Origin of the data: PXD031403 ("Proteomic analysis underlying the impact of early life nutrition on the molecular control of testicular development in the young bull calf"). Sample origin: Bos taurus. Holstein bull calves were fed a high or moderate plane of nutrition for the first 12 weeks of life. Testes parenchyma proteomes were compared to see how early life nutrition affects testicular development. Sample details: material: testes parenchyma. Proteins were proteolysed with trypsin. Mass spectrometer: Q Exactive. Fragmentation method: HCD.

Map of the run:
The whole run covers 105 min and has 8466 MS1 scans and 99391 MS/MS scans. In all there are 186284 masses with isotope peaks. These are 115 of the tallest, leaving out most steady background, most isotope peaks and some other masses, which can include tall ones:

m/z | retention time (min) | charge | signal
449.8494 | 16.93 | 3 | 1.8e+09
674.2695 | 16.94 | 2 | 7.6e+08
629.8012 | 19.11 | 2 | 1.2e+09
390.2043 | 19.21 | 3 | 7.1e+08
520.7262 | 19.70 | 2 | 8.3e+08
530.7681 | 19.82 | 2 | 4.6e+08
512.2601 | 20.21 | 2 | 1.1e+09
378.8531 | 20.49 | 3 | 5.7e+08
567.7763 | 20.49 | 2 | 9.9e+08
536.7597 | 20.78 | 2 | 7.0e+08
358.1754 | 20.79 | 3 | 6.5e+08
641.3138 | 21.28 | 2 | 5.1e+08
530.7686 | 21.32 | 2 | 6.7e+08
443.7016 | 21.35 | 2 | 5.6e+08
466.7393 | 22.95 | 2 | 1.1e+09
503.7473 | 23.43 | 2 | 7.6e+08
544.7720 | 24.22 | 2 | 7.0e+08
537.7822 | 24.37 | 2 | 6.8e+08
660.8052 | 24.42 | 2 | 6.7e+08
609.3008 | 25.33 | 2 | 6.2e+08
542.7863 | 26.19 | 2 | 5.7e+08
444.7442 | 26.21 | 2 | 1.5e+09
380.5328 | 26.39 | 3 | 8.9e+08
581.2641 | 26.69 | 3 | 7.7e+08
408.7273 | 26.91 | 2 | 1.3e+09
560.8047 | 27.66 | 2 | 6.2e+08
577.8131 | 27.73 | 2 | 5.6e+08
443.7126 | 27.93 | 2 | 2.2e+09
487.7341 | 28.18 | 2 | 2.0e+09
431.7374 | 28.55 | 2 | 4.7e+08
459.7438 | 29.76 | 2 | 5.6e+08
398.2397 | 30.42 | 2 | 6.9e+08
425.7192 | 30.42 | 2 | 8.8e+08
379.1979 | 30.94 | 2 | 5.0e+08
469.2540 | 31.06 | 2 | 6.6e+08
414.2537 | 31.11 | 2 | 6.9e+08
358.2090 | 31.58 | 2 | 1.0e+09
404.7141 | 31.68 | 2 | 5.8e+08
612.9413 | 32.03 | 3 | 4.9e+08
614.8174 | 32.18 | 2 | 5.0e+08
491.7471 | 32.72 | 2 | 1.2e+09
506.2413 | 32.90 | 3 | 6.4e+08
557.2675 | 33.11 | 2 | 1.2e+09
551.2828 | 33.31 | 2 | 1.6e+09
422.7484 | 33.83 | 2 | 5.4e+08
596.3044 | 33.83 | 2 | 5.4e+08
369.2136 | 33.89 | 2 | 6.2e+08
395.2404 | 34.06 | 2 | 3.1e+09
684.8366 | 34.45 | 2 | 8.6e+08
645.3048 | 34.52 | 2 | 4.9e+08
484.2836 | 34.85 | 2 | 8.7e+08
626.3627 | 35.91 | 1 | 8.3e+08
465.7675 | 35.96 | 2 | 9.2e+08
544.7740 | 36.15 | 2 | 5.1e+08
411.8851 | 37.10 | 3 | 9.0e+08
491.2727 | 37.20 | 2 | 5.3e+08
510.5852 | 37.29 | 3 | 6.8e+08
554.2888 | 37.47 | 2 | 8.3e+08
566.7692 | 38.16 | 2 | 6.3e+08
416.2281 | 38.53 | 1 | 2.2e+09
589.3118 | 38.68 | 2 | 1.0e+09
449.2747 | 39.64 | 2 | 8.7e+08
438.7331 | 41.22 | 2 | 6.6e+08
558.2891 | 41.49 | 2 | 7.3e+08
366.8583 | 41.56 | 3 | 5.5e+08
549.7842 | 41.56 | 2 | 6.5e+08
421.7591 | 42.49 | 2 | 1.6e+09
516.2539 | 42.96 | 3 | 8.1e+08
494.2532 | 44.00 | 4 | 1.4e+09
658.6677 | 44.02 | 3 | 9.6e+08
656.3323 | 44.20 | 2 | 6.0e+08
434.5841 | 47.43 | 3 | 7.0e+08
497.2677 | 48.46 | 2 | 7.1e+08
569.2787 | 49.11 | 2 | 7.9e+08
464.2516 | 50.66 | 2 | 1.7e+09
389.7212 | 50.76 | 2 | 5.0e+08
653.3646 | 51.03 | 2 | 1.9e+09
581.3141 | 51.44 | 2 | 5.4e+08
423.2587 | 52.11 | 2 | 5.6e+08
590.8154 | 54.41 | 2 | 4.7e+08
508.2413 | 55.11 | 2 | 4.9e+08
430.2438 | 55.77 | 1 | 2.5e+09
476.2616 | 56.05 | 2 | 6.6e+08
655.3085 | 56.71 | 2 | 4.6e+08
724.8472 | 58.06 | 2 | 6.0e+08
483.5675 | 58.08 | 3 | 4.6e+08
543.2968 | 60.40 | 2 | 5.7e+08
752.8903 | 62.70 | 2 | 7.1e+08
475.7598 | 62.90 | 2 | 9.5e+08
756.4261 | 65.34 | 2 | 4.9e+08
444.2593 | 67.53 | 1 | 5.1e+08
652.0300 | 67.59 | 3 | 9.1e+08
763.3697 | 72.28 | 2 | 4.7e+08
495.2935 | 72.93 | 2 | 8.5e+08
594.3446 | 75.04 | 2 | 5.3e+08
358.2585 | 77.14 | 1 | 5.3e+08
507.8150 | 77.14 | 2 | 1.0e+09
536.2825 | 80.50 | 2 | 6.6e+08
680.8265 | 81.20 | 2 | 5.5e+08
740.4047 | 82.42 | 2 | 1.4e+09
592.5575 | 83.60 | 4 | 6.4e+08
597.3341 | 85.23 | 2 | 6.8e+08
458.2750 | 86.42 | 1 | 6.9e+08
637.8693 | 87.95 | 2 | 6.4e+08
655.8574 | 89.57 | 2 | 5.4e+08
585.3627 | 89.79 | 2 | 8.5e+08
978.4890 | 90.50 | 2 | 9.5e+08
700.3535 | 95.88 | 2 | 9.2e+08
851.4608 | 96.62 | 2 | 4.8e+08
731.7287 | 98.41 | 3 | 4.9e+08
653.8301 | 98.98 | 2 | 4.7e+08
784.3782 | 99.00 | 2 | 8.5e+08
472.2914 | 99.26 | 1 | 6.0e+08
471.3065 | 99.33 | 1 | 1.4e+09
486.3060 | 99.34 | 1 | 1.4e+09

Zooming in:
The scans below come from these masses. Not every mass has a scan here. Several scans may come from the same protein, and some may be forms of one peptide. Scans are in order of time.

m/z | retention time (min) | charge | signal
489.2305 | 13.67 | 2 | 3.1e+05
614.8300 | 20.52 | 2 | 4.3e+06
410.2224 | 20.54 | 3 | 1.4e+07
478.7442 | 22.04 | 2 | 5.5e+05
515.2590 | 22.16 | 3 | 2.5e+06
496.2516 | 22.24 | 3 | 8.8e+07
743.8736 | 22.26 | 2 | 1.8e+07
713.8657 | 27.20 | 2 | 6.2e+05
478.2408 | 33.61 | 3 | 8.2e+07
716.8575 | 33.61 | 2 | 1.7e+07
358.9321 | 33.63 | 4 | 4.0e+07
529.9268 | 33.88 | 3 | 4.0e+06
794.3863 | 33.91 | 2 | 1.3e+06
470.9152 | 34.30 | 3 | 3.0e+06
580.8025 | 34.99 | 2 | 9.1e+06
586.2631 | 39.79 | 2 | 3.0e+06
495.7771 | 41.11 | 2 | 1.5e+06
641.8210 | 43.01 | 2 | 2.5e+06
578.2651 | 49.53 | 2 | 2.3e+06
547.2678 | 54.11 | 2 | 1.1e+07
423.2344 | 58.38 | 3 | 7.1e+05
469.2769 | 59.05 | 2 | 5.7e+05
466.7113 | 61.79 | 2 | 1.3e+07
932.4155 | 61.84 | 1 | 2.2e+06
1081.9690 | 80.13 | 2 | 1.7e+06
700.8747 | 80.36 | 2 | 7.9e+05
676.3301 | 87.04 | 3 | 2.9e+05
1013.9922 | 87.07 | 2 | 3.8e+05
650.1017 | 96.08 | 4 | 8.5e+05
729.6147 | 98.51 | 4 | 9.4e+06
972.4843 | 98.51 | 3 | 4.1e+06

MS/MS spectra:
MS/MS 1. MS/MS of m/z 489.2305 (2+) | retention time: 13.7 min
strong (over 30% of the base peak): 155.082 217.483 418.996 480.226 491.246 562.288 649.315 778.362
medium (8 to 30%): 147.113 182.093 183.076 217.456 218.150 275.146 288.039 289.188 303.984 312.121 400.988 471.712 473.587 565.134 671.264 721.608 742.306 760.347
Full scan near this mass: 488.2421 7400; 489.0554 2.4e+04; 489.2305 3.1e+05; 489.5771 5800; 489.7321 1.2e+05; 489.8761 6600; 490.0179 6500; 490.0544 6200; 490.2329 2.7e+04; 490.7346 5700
Peaks accounted for:
147.113 → y1 +K
218.150 → y2 +A
289.188 → y3 +A
491.246 → y5 +SD
562.288 → y6 +A
649.315 → y7 +S
778.362 → y8 +E
760.347 → y8-H2O
182.093 → b2-H2O
183.076 → b2-NH3
312.121 → b3-NH3
671.264 → b7-H2O
742.306 → b8-H2O
480.226 → precursor-H2O++
Top candidate: QAESASDAAK
Confidence: 0.99
Alternatives: nothing close
Source protein: B-cell receptor-associated protein (BCAP31, Q5E9F1)

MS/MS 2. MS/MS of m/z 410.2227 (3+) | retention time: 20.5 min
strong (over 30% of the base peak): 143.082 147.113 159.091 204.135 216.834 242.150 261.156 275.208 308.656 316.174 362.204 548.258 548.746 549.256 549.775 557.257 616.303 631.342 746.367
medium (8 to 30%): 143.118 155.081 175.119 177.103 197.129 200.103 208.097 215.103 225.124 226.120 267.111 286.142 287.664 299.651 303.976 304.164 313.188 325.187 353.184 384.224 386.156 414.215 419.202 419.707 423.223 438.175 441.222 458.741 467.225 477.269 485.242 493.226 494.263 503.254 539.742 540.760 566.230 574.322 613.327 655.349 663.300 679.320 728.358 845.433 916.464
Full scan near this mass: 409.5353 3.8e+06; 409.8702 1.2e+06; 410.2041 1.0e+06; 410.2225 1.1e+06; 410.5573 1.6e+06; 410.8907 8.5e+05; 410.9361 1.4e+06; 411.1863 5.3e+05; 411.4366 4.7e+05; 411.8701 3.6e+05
Peaks accounted for:
147.113 → y1 +K
275.208 → y2 +K
477.269 → y4 +SD
574.322 → y5 +P
287.664 → y5++
631.342 → y6 +G
316.174 → y6++
746.367 → y7 +D
845.433 → y8 +V
423.223 → y8++
916.464 → y9 +A
458.741 → y9++
494.263 → y10++ +A
242.150 → b2 +LQ
313.188 → b3 +A
384.224 → b4 +A
655.349 → b7 +VDG
613.327 → y6-H2O
728.358 → y7-H2O
414.215 → y8-H2O++
549.775 → y11-NH3++
225.124 → b2-NH3
143.082 → internal AA
155.081 → internal GP
200.103 → internal QA
215.103 → internal VD
286.142 → internal AVD
Top candidate: LQAAVDGPSDKK
Confidence: 0.99
Alternatives: nothing close
Source protein: B-cell receptor-associated protein (BCAP31, Q5E9F1)

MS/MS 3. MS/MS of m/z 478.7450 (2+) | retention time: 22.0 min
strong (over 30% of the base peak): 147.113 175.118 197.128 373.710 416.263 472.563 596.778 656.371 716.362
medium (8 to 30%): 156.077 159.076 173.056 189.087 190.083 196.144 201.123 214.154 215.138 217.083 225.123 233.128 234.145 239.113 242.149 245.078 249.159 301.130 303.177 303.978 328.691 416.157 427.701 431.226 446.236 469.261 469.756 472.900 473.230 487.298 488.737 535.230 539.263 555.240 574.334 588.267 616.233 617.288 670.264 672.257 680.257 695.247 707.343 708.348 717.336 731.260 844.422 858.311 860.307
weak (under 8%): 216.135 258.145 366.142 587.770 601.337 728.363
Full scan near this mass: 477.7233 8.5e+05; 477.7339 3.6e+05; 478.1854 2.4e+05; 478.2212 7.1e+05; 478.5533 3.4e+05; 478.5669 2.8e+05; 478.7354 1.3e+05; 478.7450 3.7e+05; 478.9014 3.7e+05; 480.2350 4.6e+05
Peaks accounted for:
175.118 → y1 +R
446.236 → y4 +SSP
656.371 → y6 +PL
328.691 → y6++
173.056 → b2 +DG
Top candidate: DGQPLSSPR
Confidence: 0.90
Alternatives: nothing close
Source protein: Papilin (PAPLN, A0AAA9RVQ1)
Apparently also in the isolation window: YHDEADQSALQR [z=3] - b2 301.130, y2 303.177, b3 416.157, y3 416.263, y4 487.298, y5 574.334, b5 616.233, b6 731.260

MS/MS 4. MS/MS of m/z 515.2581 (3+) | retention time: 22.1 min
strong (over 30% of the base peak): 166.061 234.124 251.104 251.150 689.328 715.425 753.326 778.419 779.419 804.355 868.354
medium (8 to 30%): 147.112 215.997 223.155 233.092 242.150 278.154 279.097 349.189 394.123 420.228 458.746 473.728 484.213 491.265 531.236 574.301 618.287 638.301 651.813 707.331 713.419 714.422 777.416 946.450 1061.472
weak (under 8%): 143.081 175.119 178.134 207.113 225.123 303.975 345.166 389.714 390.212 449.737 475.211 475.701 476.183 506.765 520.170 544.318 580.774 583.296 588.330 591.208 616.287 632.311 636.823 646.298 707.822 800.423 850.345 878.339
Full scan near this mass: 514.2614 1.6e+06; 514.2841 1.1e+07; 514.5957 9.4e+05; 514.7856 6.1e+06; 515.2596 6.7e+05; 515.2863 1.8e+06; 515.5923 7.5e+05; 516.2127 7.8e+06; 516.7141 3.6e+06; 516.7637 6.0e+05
Peaks accounted for:
946.450 → y8
473.728 → y8++
1061.472 → y9 +D
531.236 → y9++
580.774 → y10++ +V
616.287 → y11++ +A
651.813 → y12++ +A
242.150 → b2 +LQ
707.331 → y13-NH3++
225.123 → b2-NH3
Top candidate: LQAAVDGPSDK(cam)KEE
Confidence: 0.20
Alternatives: LQAAVDGPSDKK(cam)EE, probability 0.20; something unlisted, probability 0.60
The peaks do not settle the modification site.
Source protein: B-cell receptor-associated protein (BCAP31, Q5E9F1), if the peptide is right

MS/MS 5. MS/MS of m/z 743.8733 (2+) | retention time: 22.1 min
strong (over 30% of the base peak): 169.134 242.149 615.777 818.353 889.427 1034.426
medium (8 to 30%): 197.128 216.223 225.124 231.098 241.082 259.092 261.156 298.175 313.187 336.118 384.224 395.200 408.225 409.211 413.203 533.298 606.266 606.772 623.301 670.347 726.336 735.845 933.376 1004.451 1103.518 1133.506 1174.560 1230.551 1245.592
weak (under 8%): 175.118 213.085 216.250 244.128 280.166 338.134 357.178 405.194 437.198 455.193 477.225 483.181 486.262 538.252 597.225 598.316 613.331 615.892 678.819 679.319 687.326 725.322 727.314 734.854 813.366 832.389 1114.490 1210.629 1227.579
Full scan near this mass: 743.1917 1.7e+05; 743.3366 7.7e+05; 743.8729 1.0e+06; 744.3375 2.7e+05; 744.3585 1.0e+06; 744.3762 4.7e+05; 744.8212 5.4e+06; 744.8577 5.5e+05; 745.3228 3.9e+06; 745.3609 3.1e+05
Against scan 2, this peptide measures about 258.09 Da heavier. Shared peaks include scan 2's b2, b3 and b4. Shifted by that mass: that scan's y1 to 405.194 (y3 here), y2 to 533.298 (y4 here), y6 to 889.427 (y8 here), y7 to 1004.451 (y9 here), y8 to 1103.518 (y10 here).
Peaks accounted for:
405.194 → y3 +KEE
533.298 → y4 +K
889.427 → y8
1004.451 → y9 +D
1103.518 → y10 +V
1174.560 → y11 +A
1245.592 → y12 +A
623.301 → y12++
687.326 → y13++ +Q
242.149 → b2 +LQ
313.187 → b3 +A
384.224 → b4 +A
598.316 → b6 +VD
1210.629 → b12
670.347 → b13++ +E
259.092 → y2-H2O
1227.579 → y12-H2O
678.819 → y13-NH3++
225.124 → b2-NH3
734.854 → precursor-H2O++
357.178 → internal AAVD
679.319 → y13-NH3++ M+1
Top candidate: LQAAVDGPSDKKEE
Confidence: 0.99
Alternatives: nothing close
Source protein: B-cell receptor-associated protein (BCAP31, Q5E9F1)
Apparently also in the isolation window: EEPVTDPDESENK [z=2] - y2 261.156, y7 818.353, y8 933.376, y9 1034.426, y11 1230.551

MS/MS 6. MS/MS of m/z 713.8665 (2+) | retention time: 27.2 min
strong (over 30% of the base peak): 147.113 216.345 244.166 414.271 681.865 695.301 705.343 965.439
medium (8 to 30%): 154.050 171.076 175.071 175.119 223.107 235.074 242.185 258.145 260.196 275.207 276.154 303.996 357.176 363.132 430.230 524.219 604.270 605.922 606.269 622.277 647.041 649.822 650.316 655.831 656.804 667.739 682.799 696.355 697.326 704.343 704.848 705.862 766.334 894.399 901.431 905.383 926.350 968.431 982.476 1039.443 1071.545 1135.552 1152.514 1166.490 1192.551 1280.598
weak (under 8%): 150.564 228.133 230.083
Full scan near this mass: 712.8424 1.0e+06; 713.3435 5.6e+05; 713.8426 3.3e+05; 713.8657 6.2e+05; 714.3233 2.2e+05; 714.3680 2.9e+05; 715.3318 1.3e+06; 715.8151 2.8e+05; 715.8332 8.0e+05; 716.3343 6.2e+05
Peaks accounted for:
147.113 → y1 +K
275.207 → y2 +K
1135.552 → y9
649.822 → y10++ +Y
926.350 → b7
1039.443 → b8 +L
1152.514 → b9 +L
1280.598 → b10 +K
681.865 → precursor-CH4SO++
704.848 → precursor-H2O++
705.343 → precursor-NH3++
Top candidate: KYM(ox)EENDLLKK
Confidence: 0.99
Alternatives: nothing close
Source protein: B-cell receptor-associated protein (BCAP31, Q5E9F1)

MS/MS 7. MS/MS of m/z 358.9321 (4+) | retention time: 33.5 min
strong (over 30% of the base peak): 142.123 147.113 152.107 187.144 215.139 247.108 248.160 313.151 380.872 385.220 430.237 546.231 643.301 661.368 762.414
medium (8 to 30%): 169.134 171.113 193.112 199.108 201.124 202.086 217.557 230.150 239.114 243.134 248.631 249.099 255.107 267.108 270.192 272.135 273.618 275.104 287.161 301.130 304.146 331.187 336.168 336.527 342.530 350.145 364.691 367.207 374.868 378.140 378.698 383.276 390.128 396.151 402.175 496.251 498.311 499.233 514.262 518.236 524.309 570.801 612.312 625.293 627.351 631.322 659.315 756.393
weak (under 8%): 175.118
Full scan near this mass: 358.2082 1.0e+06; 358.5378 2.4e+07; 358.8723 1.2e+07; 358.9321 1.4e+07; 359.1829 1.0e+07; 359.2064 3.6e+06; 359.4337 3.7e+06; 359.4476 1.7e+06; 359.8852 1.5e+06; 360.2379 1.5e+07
Peaks accounted for:
147.113 → y1 +K
248.160 → y2 +T
385.220 → y3 +H
193.112 → y3++
514.262 → y4 +E
643.301 → y5 +E
756.393 → y6 +L
378.698 → y6++
342.530 → y8+++ +RL
570.801 → y9++ +D
380.872 → y9+++
230.150 → y2-H2O
367.207 → y3-H2O
496.251 → y4-H2O
248.631 → y4-H2O++
625.293 → y5-H2O
313.151 → y5-H2O++
275.104 → b2-H2O
390.128 → b3-H2O
546.231 → b4-H2O
273.618 → b4-H2O++
659.315 → b5-H2O
378.140 → internal EEH-H2O
383.276 → internal RLL
396.151 → internal EEH
Top candidate: EYDRLLEEHTK
Confidence: 0.99
Alternatives: nothing close
Source protein: B-cell receptor-associated protein (BCAP31, Q5E9F1)

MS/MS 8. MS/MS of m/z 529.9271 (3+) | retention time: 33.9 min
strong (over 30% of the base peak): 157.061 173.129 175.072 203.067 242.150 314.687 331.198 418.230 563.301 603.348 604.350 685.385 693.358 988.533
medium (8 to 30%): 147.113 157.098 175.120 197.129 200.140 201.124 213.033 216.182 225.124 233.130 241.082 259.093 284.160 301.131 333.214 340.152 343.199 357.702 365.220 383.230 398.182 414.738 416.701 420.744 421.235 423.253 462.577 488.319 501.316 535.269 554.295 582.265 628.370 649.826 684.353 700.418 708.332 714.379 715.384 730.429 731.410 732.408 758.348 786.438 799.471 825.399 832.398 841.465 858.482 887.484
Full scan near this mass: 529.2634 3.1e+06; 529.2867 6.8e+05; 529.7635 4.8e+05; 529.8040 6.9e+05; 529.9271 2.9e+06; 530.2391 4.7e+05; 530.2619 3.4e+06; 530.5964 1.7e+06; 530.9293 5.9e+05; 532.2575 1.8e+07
Peaks accounted for:
147.113 → y1 +K
331.198 → y3 +PS
418.230 → y4 +S
628.370 → y6 +PL
314.687 → y6++
685.385 → y7 +G
343.199 → y7++
786.438 → y8 +T
887.484 → y9 +T
988.533 → y10 +T
563.301 → y11++ +H
693.358 → y13++ +PY
462.577 → y13+++
203.067 → b2 +SD
157.098 → y3-H2O++
554.295 → y11-H2O++
684.353 → y13-H2O++
175.072 → a2
398.182 → internal PYH
Top candidate: SDPYHTTTGPLSPSK
Confidence: 0.99
Alternatives: nothing close
Source protein: Gap junction alpha-1 protein (GJA1, P18246)

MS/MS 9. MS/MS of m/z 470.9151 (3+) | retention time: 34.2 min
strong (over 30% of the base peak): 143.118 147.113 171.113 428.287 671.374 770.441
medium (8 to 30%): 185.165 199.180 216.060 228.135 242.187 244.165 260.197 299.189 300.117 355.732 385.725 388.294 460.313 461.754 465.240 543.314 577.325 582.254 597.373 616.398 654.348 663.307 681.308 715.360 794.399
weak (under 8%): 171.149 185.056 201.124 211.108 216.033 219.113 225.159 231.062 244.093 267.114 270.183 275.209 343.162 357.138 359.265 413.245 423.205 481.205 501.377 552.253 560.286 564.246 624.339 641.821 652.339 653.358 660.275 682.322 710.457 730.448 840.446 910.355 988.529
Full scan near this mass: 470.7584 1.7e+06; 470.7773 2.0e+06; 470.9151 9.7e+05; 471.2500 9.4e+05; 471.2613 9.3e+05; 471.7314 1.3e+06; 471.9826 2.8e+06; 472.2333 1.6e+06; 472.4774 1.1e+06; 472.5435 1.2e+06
Against scan 6, the neutral mass is about 15.99 Da lighter. Recurring here: that scan's y1 and y2. Moved by the same mass, divided by the ion's charge: scan 6's b7 to 910.355, y10++ to 641.821.
Peaks accounted for:
147.113 → y1 +K
275.209 → y2 +K
388.294 → y3 +L
501.377 → y4 +L
616.398 → y5 +D
730.448 → y6 +N
988.529 → y8 +EE
560.286 → y9++ +M
641.821 → y10++ +Y
423.205 → b3 +KYM
552.253 → b4 +E
910.355 → b7 +END
465.240 → precursor-NH3+++
Top candidate: KYMEENDLLKK
Confidence: 0.90
Alternatives: nothing close
Source protein: B-cell receptor-associated protein (BCAP31, Q5E9F1)
Apparently also in the isolation window: DDIHTVLK [z=2] - b2 231.062, y2 260.197, y3 359.265, y4 460.313, b4 481.205, b5 582.254, y5 597.373, y6 710.457, b7 794.399

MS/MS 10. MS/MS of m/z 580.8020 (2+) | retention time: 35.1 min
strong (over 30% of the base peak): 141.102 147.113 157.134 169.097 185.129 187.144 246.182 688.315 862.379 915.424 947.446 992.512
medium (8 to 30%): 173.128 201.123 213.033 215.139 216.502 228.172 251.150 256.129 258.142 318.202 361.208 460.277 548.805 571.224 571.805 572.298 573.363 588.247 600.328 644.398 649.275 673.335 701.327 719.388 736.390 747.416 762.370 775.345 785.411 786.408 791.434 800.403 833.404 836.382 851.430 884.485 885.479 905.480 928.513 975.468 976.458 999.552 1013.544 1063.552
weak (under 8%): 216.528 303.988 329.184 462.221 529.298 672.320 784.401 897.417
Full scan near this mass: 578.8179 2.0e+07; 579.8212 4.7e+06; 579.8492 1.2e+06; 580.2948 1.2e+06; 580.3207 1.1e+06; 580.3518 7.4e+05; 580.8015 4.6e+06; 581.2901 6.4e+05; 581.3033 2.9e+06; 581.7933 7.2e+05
Peaks accounted for: no ion series assigned
Top candidate: no reliable match

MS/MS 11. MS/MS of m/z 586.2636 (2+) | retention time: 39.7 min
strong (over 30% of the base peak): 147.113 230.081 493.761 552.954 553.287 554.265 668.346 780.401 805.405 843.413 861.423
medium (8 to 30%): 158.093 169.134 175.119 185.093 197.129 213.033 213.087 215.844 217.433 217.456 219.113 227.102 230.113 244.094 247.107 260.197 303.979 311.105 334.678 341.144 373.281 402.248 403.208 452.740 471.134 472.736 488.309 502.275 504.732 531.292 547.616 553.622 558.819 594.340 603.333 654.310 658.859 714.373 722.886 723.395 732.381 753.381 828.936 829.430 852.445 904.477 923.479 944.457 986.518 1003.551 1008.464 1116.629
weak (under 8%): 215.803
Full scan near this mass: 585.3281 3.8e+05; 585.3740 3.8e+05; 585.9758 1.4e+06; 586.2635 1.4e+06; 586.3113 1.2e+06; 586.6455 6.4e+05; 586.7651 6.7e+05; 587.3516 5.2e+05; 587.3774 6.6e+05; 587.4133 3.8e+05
Peaks accounted for:
147.113 → y1 +K
260.197 → y2 +L
373.281 → y3 +L
488.309 → y4 +D
603.333 → y5 +N(deam)
732.381 → y6 +E
861.423 → y7 +E
1008.464 → y8 +M(ox)
504.732 → y8++
311.105 → b2 +YM(ox)
714.373 → y6-H2O
843.413 → y7-H2O
944.457 → y8-CH4SO
472.736 → y8-CH4SO++
247.107 → b2-CH4SO
554.265 → precursor-CH4SO++
Top candidate: YM(ox)EEN(deam)DLLK
Confidence: 0.99
Alternatives: nothing close
Source protein: B-cell receptor-associated protein (BCAP31, Q5E9F1)

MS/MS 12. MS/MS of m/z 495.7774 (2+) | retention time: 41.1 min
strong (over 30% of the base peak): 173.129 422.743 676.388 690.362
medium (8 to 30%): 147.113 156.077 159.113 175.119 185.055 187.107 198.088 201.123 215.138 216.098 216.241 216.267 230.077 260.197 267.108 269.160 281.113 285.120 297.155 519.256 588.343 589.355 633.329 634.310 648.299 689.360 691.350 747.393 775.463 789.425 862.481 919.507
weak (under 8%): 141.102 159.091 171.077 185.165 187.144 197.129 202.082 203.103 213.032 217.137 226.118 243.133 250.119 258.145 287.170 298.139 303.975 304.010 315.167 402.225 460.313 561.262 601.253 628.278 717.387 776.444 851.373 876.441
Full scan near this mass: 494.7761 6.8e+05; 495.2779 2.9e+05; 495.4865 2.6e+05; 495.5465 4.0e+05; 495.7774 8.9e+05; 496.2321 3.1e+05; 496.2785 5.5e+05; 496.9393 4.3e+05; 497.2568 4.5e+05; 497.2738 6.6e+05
Peaks accounted for:
147.113 → y1 +K
260.197 → y2 +L
460.313 → y4 +SI
589.355 → y5 +E
676.388 → y6 +S
775.463 → y7 +V
862.481 → y8 +S
919.507 → y9 +G
216.098 → b3 +AGS
315.167 → b4 +V
422.743 → y8-H2O++
198.088 → b3-H2O
297.155 → b4-H2O
287.170 → a4
Top candidate: AGSVSESILK
Confidence: 0.99
Alternatives: nothing close
Source protein: Poly(ADP-ribose) polymerase family member 9 (PARP9, F6R6Y8)

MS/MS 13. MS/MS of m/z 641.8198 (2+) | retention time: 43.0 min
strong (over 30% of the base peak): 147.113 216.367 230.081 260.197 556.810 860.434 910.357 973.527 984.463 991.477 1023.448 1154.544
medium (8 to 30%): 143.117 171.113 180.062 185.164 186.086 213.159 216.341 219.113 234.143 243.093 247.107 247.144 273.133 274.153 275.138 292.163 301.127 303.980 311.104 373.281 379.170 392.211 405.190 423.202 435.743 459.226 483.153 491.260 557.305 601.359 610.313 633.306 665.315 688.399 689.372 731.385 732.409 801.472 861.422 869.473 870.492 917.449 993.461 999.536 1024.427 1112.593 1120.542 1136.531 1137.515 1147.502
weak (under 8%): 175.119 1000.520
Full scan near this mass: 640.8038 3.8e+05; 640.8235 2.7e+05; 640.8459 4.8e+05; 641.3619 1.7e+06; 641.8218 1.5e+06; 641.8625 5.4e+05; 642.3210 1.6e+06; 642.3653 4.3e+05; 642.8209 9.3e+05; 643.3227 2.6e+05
Compared with scan 9, this peptide measures about 128.10 Da lighter. The peaks in common include scan 9's b3, b7 and y1. Shifted by that mass: that scan's y3 to 260.197 (y2 here), y4 to 373.281 (y3 here), y8 to 860.434 (y7 here).
Peaks accounted for:
147.113 → y1 +K
260.197 → y2 +L
373.281 → y3 +L
731.385 → y6 +END
860.434 → y7 +E
991.477 → y8 +M
1154.544 → y9 +Y
292.163 → b2 +KY
423.202 → b3 +M
910.357 → b7
1023.448 → b8 +L
1136.531 → b9 +L
1137.515 → y9-NH3
274.153 → b2-H2O
275.138 → b2-NH3
405.190 → b3-H2O
633.306 → precursor-NH3++
Top candidate: KYMEENDLLK
Confidence: 0.99
Alternatives: nothing close
Source protein: B-cell receptor-associated protein (BCAP31, Q5E9F1)

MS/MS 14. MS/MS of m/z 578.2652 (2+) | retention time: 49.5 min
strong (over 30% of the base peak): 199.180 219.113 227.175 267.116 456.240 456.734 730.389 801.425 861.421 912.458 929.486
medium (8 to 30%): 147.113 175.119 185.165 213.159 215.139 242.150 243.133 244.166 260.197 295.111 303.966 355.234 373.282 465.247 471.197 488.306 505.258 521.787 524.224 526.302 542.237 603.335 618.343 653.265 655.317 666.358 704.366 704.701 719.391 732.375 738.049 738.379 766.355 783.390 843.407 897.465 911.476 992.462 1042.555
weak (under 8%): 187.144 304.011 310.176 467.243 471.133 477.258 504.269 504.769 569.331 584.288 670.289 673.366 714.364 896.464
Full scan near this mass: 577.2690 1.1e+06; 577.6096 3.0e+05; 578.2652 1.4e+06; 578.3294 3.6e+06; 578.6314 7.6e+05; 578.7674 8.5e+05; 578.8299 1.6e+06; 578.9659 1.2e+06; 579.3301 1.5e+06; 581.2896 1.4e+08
Against scan 11, the neutral mass is about 16.00 Da lighter. The peaks in common include scan 11's y1, y2, y3, y4, y5, y6 and y7. Shifted by that mass: that scan's b2 to 295.111, y8 to 992.462.
Peaks accounted for:
147.113 → y1 +K
260.197 → y2 +L
373.282 → y3 +L
488.306 → y4 +D
603.335 → y5 +N(deam)
732.375 → y6 +E
861.421 → y7 +E
992.462 → y8 +M
295.111 → b2 +YM
714.364 → y6-H2O
843.407 → y7-H2O
267.116 → a2
Top candidate: YMEEN(deam)DLLK
Confidence: 0.99
Alternatives: nothing close
Source protein: B-cell receptor-associated protein (BCAP31, Q5E9F1)

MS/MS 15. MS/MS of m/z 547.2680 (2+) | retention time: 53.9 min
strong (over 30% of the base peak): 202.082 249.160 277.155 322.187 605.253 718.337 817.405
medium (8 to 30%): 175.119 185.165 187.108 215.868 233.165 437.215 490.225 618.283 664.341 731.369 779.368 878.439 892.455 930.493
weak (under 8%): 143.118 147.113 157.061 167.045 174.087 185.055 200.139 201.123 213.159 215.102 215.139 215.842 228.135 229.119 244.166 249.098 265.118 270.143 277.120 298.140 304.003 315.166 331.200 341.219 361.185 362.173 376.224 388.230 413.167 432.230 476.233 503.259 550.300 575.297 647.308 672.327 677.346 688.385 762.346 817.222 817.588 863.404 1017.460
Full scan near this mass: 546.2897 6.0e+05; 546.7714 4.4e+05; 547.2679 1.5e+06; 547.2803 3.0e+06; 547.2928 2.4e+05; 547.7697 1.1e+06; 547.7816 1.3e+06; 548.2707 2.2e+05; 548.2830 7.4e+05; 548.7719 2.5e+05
Peaks accounted for:
175.119 → y1 +R
322.187 → y2 +F
437.215 → y3 +D
550.300 → y4 +I
664.341 → y5 +N
779.368 → y6 +D
892.455 → y7 +L
202.082 → b2 +SN
315.166 → b3 +L
762.346 → y6-NH3
185.055 → b2-NH3
298.140 → b3-NH3
413.167 → b4-NH3
174.087 → a2
Top candidate: SNLDNIDFR
Confidence: 0.99
Alternatives: nothing close
Source protein: Adenylosuccinate lyase (ADSL, A3KN12)

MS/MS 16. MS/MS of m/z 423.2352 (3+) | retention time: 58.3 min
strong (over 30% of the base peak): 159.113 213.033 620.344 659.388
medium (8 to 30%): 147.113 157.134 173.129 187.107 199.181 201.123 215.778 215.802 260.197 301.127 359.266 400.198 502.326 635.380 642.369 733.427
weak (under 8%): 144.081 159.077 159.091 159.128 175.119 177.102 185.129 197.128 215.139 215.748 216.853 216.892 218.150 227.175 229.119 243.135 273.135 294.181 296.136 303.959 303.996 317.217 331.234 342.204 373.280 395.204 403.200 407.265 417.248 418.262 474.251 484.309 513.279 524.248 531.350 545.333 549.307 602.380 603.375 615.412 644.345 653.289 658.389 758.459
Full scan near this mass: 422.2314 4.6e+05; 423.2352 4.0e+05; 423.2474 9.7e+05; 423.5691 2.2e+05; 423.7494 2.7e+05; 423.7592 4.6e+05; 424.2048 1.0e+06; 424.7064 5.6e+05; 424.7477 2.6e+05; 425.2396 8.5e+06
Peaks accounted for:
147.113 → y1 +K
260.197 → y2 +L
373.280 → y3 +L
502.326 → y4 +E
615.412 → y5 +L
159.077 → b2 +AS
296.136 → b3 +H
395.204 → b4 +V
524.248 → b5 +E
653.289 → b6 +E
484.309 → y4-H2O
Top candidate: ASHVEELELLK
Confidence: 0.90
Alternatives: nothing close
Source protein: Pericentrin (PCNT, E1BKZ0)

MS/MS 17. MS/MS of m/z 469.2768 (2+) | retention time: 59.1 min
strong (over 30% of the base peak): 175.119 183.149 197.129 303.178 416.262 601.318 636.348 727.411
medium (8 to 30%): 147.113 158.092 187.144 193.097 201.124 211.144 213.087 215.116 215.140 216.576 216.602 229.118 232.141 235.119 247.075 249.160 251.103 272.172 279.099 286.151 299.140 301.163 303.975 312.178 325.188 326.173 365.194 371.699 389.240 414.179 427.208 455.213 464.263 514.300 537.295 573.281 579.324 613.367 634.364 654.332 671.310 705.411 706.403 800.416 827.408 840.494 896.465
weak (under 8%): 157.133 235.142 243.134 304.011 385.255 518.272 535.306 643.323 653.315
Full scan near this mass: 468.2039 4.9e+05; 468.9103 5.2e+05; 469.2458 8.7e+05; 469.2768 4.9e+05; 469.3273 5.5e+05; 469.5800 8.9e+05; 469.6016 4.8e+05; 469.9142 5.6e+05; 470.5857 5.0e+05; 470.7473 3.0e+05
Peaks accounted for:
175.119 → y1 +R
272.172 → y2 +P
385.255 → y3 +L
514.300 → y4 +E
613.367 → y5 +V
727.411 → y6 +N
840.494 → y7 +L
211.144 → b2 +PL
325.188 → b3 +N
158.092 → y1-NH3
183.149 → a2
Top candidate: PLNVELPR
Confidence: 0.99
Alternatives: nothing close
Source protein: Core-binding factor subunit beta (LOC101905588, A0AAA9T284)

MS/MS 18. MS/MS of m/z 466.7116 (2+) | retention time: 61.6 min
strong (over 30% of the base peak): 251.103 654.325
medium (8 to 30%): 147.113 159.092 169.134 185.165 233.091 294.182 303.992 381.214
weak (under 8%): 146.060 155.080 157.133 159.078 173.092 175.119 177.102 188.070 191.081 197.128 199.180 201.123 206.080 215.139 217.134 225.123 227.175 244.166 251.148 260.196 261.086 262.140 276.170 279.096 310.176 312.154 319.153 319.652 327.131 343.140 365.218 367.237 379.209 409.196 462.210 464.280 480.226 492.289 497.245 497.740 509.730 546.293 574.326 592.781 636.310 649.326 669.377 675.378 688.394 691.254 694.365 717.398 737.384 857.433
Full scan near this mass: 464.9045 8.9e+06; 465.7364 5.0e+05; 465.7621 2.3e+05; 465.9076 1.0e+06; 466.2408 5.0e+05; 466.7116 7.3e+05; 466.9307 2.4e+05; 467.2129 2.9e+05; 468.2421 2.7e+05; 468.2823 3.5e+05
Peaks accounted for:
147.113 → y1 +K
294.182 → y2 +F
381.214 → y3 +S
654.325 → y5 +WS
409.196 → y6++ +Y
279.096 → b2 +DY
276.170 → y2-H2O
636.310 → y5-H2O
319.153 → y5-NH3++
261.086 → b2-H2O
251.103 → a2
159.092 → immonium W
Top candidate: DYWSSFK
Confidence: 0.90
Alternatives: nothing close
Source protein: Apolipoprotein C-III (APOC3, P19035)

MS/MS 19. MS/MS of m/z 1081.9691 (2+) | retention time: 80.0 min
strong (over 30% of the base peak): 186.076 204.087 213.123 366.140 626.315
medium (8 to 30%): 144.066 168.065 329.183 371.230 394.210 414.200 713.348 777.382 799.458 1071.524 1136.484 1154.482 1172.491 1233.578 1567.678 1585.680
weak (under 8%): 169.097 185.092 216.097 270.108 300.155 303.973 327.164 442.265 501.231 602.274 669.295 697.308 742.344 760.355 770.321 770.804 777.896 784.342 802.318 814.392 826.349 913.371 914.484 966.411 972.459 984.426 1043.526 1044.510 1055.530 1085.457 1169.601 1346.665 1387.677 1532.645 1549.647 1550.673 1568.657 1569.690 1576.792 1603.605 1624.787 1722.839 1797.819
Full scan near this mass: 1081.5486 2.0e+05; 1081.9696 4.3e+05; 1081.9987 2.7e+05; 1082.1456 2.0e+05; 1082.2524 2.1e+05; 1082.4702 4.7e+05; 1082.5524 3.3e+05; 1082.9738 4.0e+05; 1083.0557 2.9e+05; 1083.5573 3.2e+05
Peaks accounted for:
213.123 → y2 +PP
300.155 → y3 +S
626.315 → y6 +PTQ
713.348 → y7 +S
814.392 → y8 +T
972.459 → y10 +SA
697.308 → b5
826.349 → b6 +E
913.371 → b7 +S
1085.457 → b9 +AT
1172.491 → b10 +S
1585.680 → b14
1532.645 → y14-NH3
966.411 → b8-H2O
1154.482 → b10-H2O
1567.678 → b14-H2O
1568.657 → b14-NH3
144.066 → HexNAc fragment oxonium
168.065 → HexNAc-2H2O oxonium
186.076 → HexNAc-H2O oxonium
204.087 → HexNAc oxonium
366.140 → HexHexNAc oxonium
1797.819 → Y0
185.092 → internal SP
216.097 → internal QS
327.164 → internal PTQ
414.200 → internal SPTQ
Top candidate: FTDFWESATSPTQSPP and O-linked sugar of composition HexNAc1Hex1 (+365.132 Da), position not fixed by the fragments
Confidence: 0.90
Alternatives: nothing close
Source protein: Apolipoprotein C-III (APOC3, P19035)

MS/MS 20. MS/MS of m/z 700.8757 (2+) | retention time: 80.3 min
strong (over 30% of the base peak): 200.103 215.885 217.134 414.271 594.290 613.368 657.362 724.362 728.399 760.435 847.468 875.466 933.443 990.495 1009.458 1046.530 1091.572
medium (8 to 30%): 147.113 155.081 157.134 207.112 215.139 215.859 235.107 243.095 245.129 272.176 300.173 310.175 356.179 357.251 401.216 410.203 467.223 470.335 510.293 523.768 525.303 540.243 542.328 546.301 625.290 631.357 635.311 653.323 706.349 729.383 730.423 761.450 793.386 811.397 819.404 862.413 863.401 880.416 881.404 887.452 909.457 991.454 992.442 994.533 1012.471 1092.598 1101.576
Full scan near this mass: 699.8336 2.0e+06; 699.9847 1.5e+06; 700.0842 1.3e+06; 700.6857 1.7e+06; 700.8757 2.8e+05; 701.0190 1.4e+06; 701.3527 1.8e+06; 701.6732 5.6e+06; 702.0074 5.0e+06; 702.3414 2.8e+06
Peaks accounted for:
147.113 → y1 +K
729.383 → y6
887.452 → y8 +SA
1101.576 → y10 +TL
300.173 → b2 +WL
401.216 → b3 +T
272.176 → a2
Top candidate: WLTLSAPEIQDK
Confidence: 0.90
Alternatives: nothing close
Source protein: Poly(ADP-ribose) polymerase family member 9 (PARP9, F6R6Y8)
Apparently also in the isolation window: GAALDVHESEPFSFAQGPLK [z=3] - b3 200.103, y3 357.251, y4 414.271, y5 542.328, y6 613.368, y7 760.435, b8 793.386, y8 847.468, b9 880.416, y9 994.533, b10 1009.458

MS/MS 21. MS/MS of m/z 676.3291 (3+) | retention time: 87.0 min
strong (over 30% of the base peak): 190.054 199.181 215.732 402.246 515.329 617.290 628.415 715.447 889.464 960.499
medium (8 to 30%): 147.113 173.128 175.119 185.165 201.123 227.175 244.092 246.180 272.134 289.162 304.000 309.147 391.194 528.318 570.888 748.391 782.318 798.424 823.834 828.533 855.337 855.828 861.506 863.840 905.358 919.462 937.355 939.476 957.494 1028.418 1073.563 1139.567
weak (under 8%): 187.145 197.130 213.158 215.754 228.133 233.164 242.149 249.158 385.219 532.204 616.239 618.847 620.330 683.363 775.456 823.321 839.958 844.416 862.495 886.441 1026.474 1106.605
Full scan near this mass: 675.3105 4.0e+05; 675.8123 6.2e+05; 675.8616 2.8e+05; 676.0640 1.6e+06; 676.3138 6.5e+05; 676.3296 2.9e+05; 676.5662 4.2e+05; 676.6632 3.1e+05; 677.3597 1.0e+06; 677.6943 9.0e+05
Peaks accounted for:
147.113 → y1 +K
246.180 → y2 +V
197.130 → y3++ +F
861.506 → y7
618.847 → y10++ +FVE
748.391 → y12++ +MQ
919.462 → y15++ +DQV
190.054 → b1 +(ac)-M(ox)
532.204 → b4 +DQV
Top candidate: (ac)-M(ox)DQVMQFVEPSRQFVK
Confidence: 0.90
Alternatives: nothing close
Source protein: Protein transport protein Sec61 subunit gamma (SEC61G, Q3T104)

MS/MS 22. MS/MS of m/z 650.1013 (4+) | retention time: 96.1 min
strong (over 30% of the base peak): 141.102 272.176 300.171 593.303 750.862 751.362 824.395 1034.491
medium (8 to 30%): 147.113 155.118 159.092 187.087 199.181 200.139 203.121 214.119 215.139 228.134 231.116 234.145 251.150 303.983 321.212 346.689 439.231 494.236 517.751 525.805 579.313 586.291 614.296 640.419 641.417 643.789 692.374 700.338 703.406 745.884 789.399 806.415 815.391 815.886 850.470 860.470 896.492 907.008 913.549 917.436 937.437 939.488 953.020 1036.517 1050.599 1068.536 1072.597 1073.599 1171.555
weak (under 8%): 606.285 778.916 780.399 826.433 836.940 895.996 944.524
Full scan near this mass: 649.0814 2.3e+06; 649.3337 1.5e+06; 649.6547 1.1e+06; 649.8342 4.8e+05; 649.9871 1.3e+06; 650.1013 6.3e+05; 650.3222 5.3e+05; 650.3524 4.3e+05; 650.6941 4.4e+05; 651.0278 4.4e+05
Peaks accounted for:
147.113 → y1 +K
913.549 → y10
1050.599 → y11 +H
525.805 → y11++
703.406 → y14++ +ELL
860.470 → y17++ +ANE
895.996 → y18++ +A
953.020 → y19++ +N
494.236 → b5
593.303 → b6 +V
692.374 → b7 +V
346.689 → b7++
806.415 → b8 +N
439.231 → b9++ +A
789.399 → b8-NH3
228.134 → internal GGL
896.492 → y18++ M+1
Top candidate: HAVDAVVNAANEELLHGGGLAQALVK as its M+1 isotope
Confidence: 0.90
Alternatives: nothing close
Source protein: Poly(ADP-ribose) polymerase family member 9 (PARP9, F6R6Y8)

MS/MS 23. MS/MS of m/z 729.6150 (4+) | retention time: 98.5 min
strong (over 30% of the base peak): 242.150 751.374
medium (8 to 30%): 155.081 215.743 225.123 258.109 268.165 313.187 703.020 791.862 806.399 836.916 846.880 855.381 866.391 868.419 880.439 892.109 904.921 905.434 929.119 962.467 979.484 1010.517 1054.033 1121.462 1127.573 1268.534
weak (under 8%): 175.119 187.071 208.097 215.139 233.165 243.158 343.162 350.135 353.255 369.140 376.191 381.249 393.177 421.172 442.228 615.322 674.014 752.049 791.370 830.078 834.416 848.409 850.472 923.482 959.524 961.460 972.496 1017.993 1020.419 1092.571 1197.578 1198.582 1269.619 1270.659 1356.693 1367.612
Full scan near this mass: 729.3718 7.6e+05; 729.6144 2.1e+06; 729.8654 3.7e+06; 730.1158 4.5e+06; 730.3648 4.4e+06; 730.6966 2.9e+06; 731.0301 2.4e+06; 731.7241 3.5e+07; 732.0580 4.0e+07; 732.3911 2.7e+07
Peaks accounted for:
175.119 → y1 +R
751.374 → y7
376.191 → y7++
866.391 → y8 +D
979.484 → y9 +L
1092.571 → y10 +L
615.322 → y11++ +H
836.916 → y15++
905.434 → y16++ +H
1010.517 → y18++ +PI
674.014 → y18+++
1054.033 → y19++ +S
703.020 → y19+++
1127.573 → y20++ +F
752.049 → y20+++
806.399 → y21+++ +Y
830.078 → y22+++ +A
868.419 → y23+++ +D
892.109 → y24+++ +A
242.150 → b2 +IQ
313.187 → b3 +A
961.460 → y9-H2O
962.467 → y9-NH3
225.123 → b2-NH3
791.370 → b7-H2O
187.071 → internal AD
258.109 → internal ADA
350.135 → internal DAY
393.177 → internal SFTG
421.172 → internal ADAY
Top candidate: IQADAYFSPIHSQLDHLLDPSSFTGR
Confidence: 0.99
Alternatives: nothing close
Source protein: Adenylosuccinate lyase (ADSL, A3KN12)
Apparently also in the isolation window: GPLLVQDVVFTDEMAHFDR [z=3] - b2 155.081, b3 268.165, b4 381.249, y8 1020.419, y9 1121.462, y10 1268.534, y11 1367.612

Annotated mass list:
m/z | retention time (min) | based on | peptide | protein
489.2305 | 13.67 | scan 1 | QAESASDAAK | BCAP31
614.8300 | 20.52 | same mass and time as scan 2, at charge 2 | LQAAVDGPSDKK | BCAP31
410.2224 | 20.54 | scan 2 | LQAAVDGPSDKK | BCAP31
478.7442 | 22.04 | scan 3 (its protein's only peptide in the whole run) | DGQPLSSPR | PAPLN (rests on one peptide)
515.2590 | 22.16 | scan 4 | LQAAVDGPSDK(cam)KEE (only a guess) | BCAP31, if the peptide is right
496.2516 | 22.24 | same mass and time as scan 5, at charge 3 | LQAAVDGPSDKKEE | BCAP31
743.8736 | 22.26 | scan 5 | LQAAVDGPSDKKEE | BCAP31
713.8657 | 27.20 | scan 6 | KYM(ox)EENDLLKK | BCAP31
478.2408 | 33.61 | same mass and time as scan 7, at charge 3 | EYDRLLEEHTK | BCAP31
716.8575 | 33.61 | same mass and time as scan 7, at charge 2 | EYDRLLEEHTK | BCAP31
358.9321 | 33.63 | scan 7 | EYDRLLEEHTK | BCAP31
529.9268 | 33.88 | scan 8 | SDPYHTTTGPLSPSK | GJA1
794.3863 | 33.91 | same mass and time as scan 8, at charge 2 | SDPYHTTTGPLSPSK | GJA1
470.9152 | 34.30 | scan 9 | KYMEENDLLKK | BCAP31
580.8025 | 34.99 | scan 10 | not assigned | -
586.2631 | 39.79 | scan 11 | YM(ox)EEN(deam)DLLK | BCAP31
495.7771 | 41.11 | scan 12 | AGSVSESILK | PARP9
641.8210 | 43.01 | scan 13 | KYMEENDLLK | BCAP31
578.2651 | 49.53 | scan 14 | YMEEN(deam)DLLK | BCAP31
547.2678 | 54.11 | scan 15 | SNLDNIDFR | ADSL
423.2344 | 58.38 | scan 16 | ASHVEELELLK | PCNT
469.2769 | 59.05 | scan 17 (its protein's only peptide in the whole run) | PLNVELPR | Core-binding factor subunit beta (A0AAA9T284) (rests on one peptide)
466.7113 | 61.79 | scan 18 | DYWSSFK | APOC3
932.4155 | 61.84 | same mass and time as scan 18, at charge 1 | DYWSSFK | APOC3
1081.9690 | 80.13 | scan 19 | FTDFWESATSPTQSPP and O-linked sugar of composition HexNAc1Hex1 (+365.132 Da), position not fixed by the fragments | APOC3
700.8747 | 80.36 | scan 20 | WLTLSAPEIQDK | PARP9
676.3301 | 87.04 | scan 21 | (ac)-M(ox)DQVMQFVEPSRQFVK | SEC61G
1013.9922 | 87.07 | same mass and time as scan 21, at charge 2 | (ac)-M(ox)DQVMQFVEPSRQFVK | SEC61G
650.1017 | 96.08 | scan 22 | HAVDAVVNAANEELLHGGGLAQALVK as its M+1 isotope | PARP9
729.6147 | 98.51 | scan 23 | IQADAYFSPIHSQLDHLLDPSSFTGR | ADSL
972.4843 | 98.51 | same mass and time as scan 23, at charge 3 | IQADAYFSPIHSQLDHLLDPSSFTGR | ADSL

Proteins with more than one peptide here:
- Scans 1, 2, 5, 6, 7, 9, 11, 13 and 14: 7 peptides of B-cell receptor-associated protein (BCAP31, Q5E9F1). These scans cover residues 139-159 and 221-245 of its 245 residues. Scan 4 may belong here too.
- Scans 12, 20 and 22: 3 peptides of Poly(ADP-ribose) polymerase family member 9 (PARP9, F6R6Y8). These scans cover residues 131-156, 352-361 and 649-660 of its 854 residues.
- Scans 15 and 23: 2 peptides of Adenylosuccinate lyase (ADSL, A3KN12). These scans cover residues 73-81 and 433-458 of its 490 residues.
- Scans 18 and 19: 2 peptides of Apolipoprotein C-III (APOC3, P19035). These scans cover residues 72-78 and 81-96 of its 96 residues.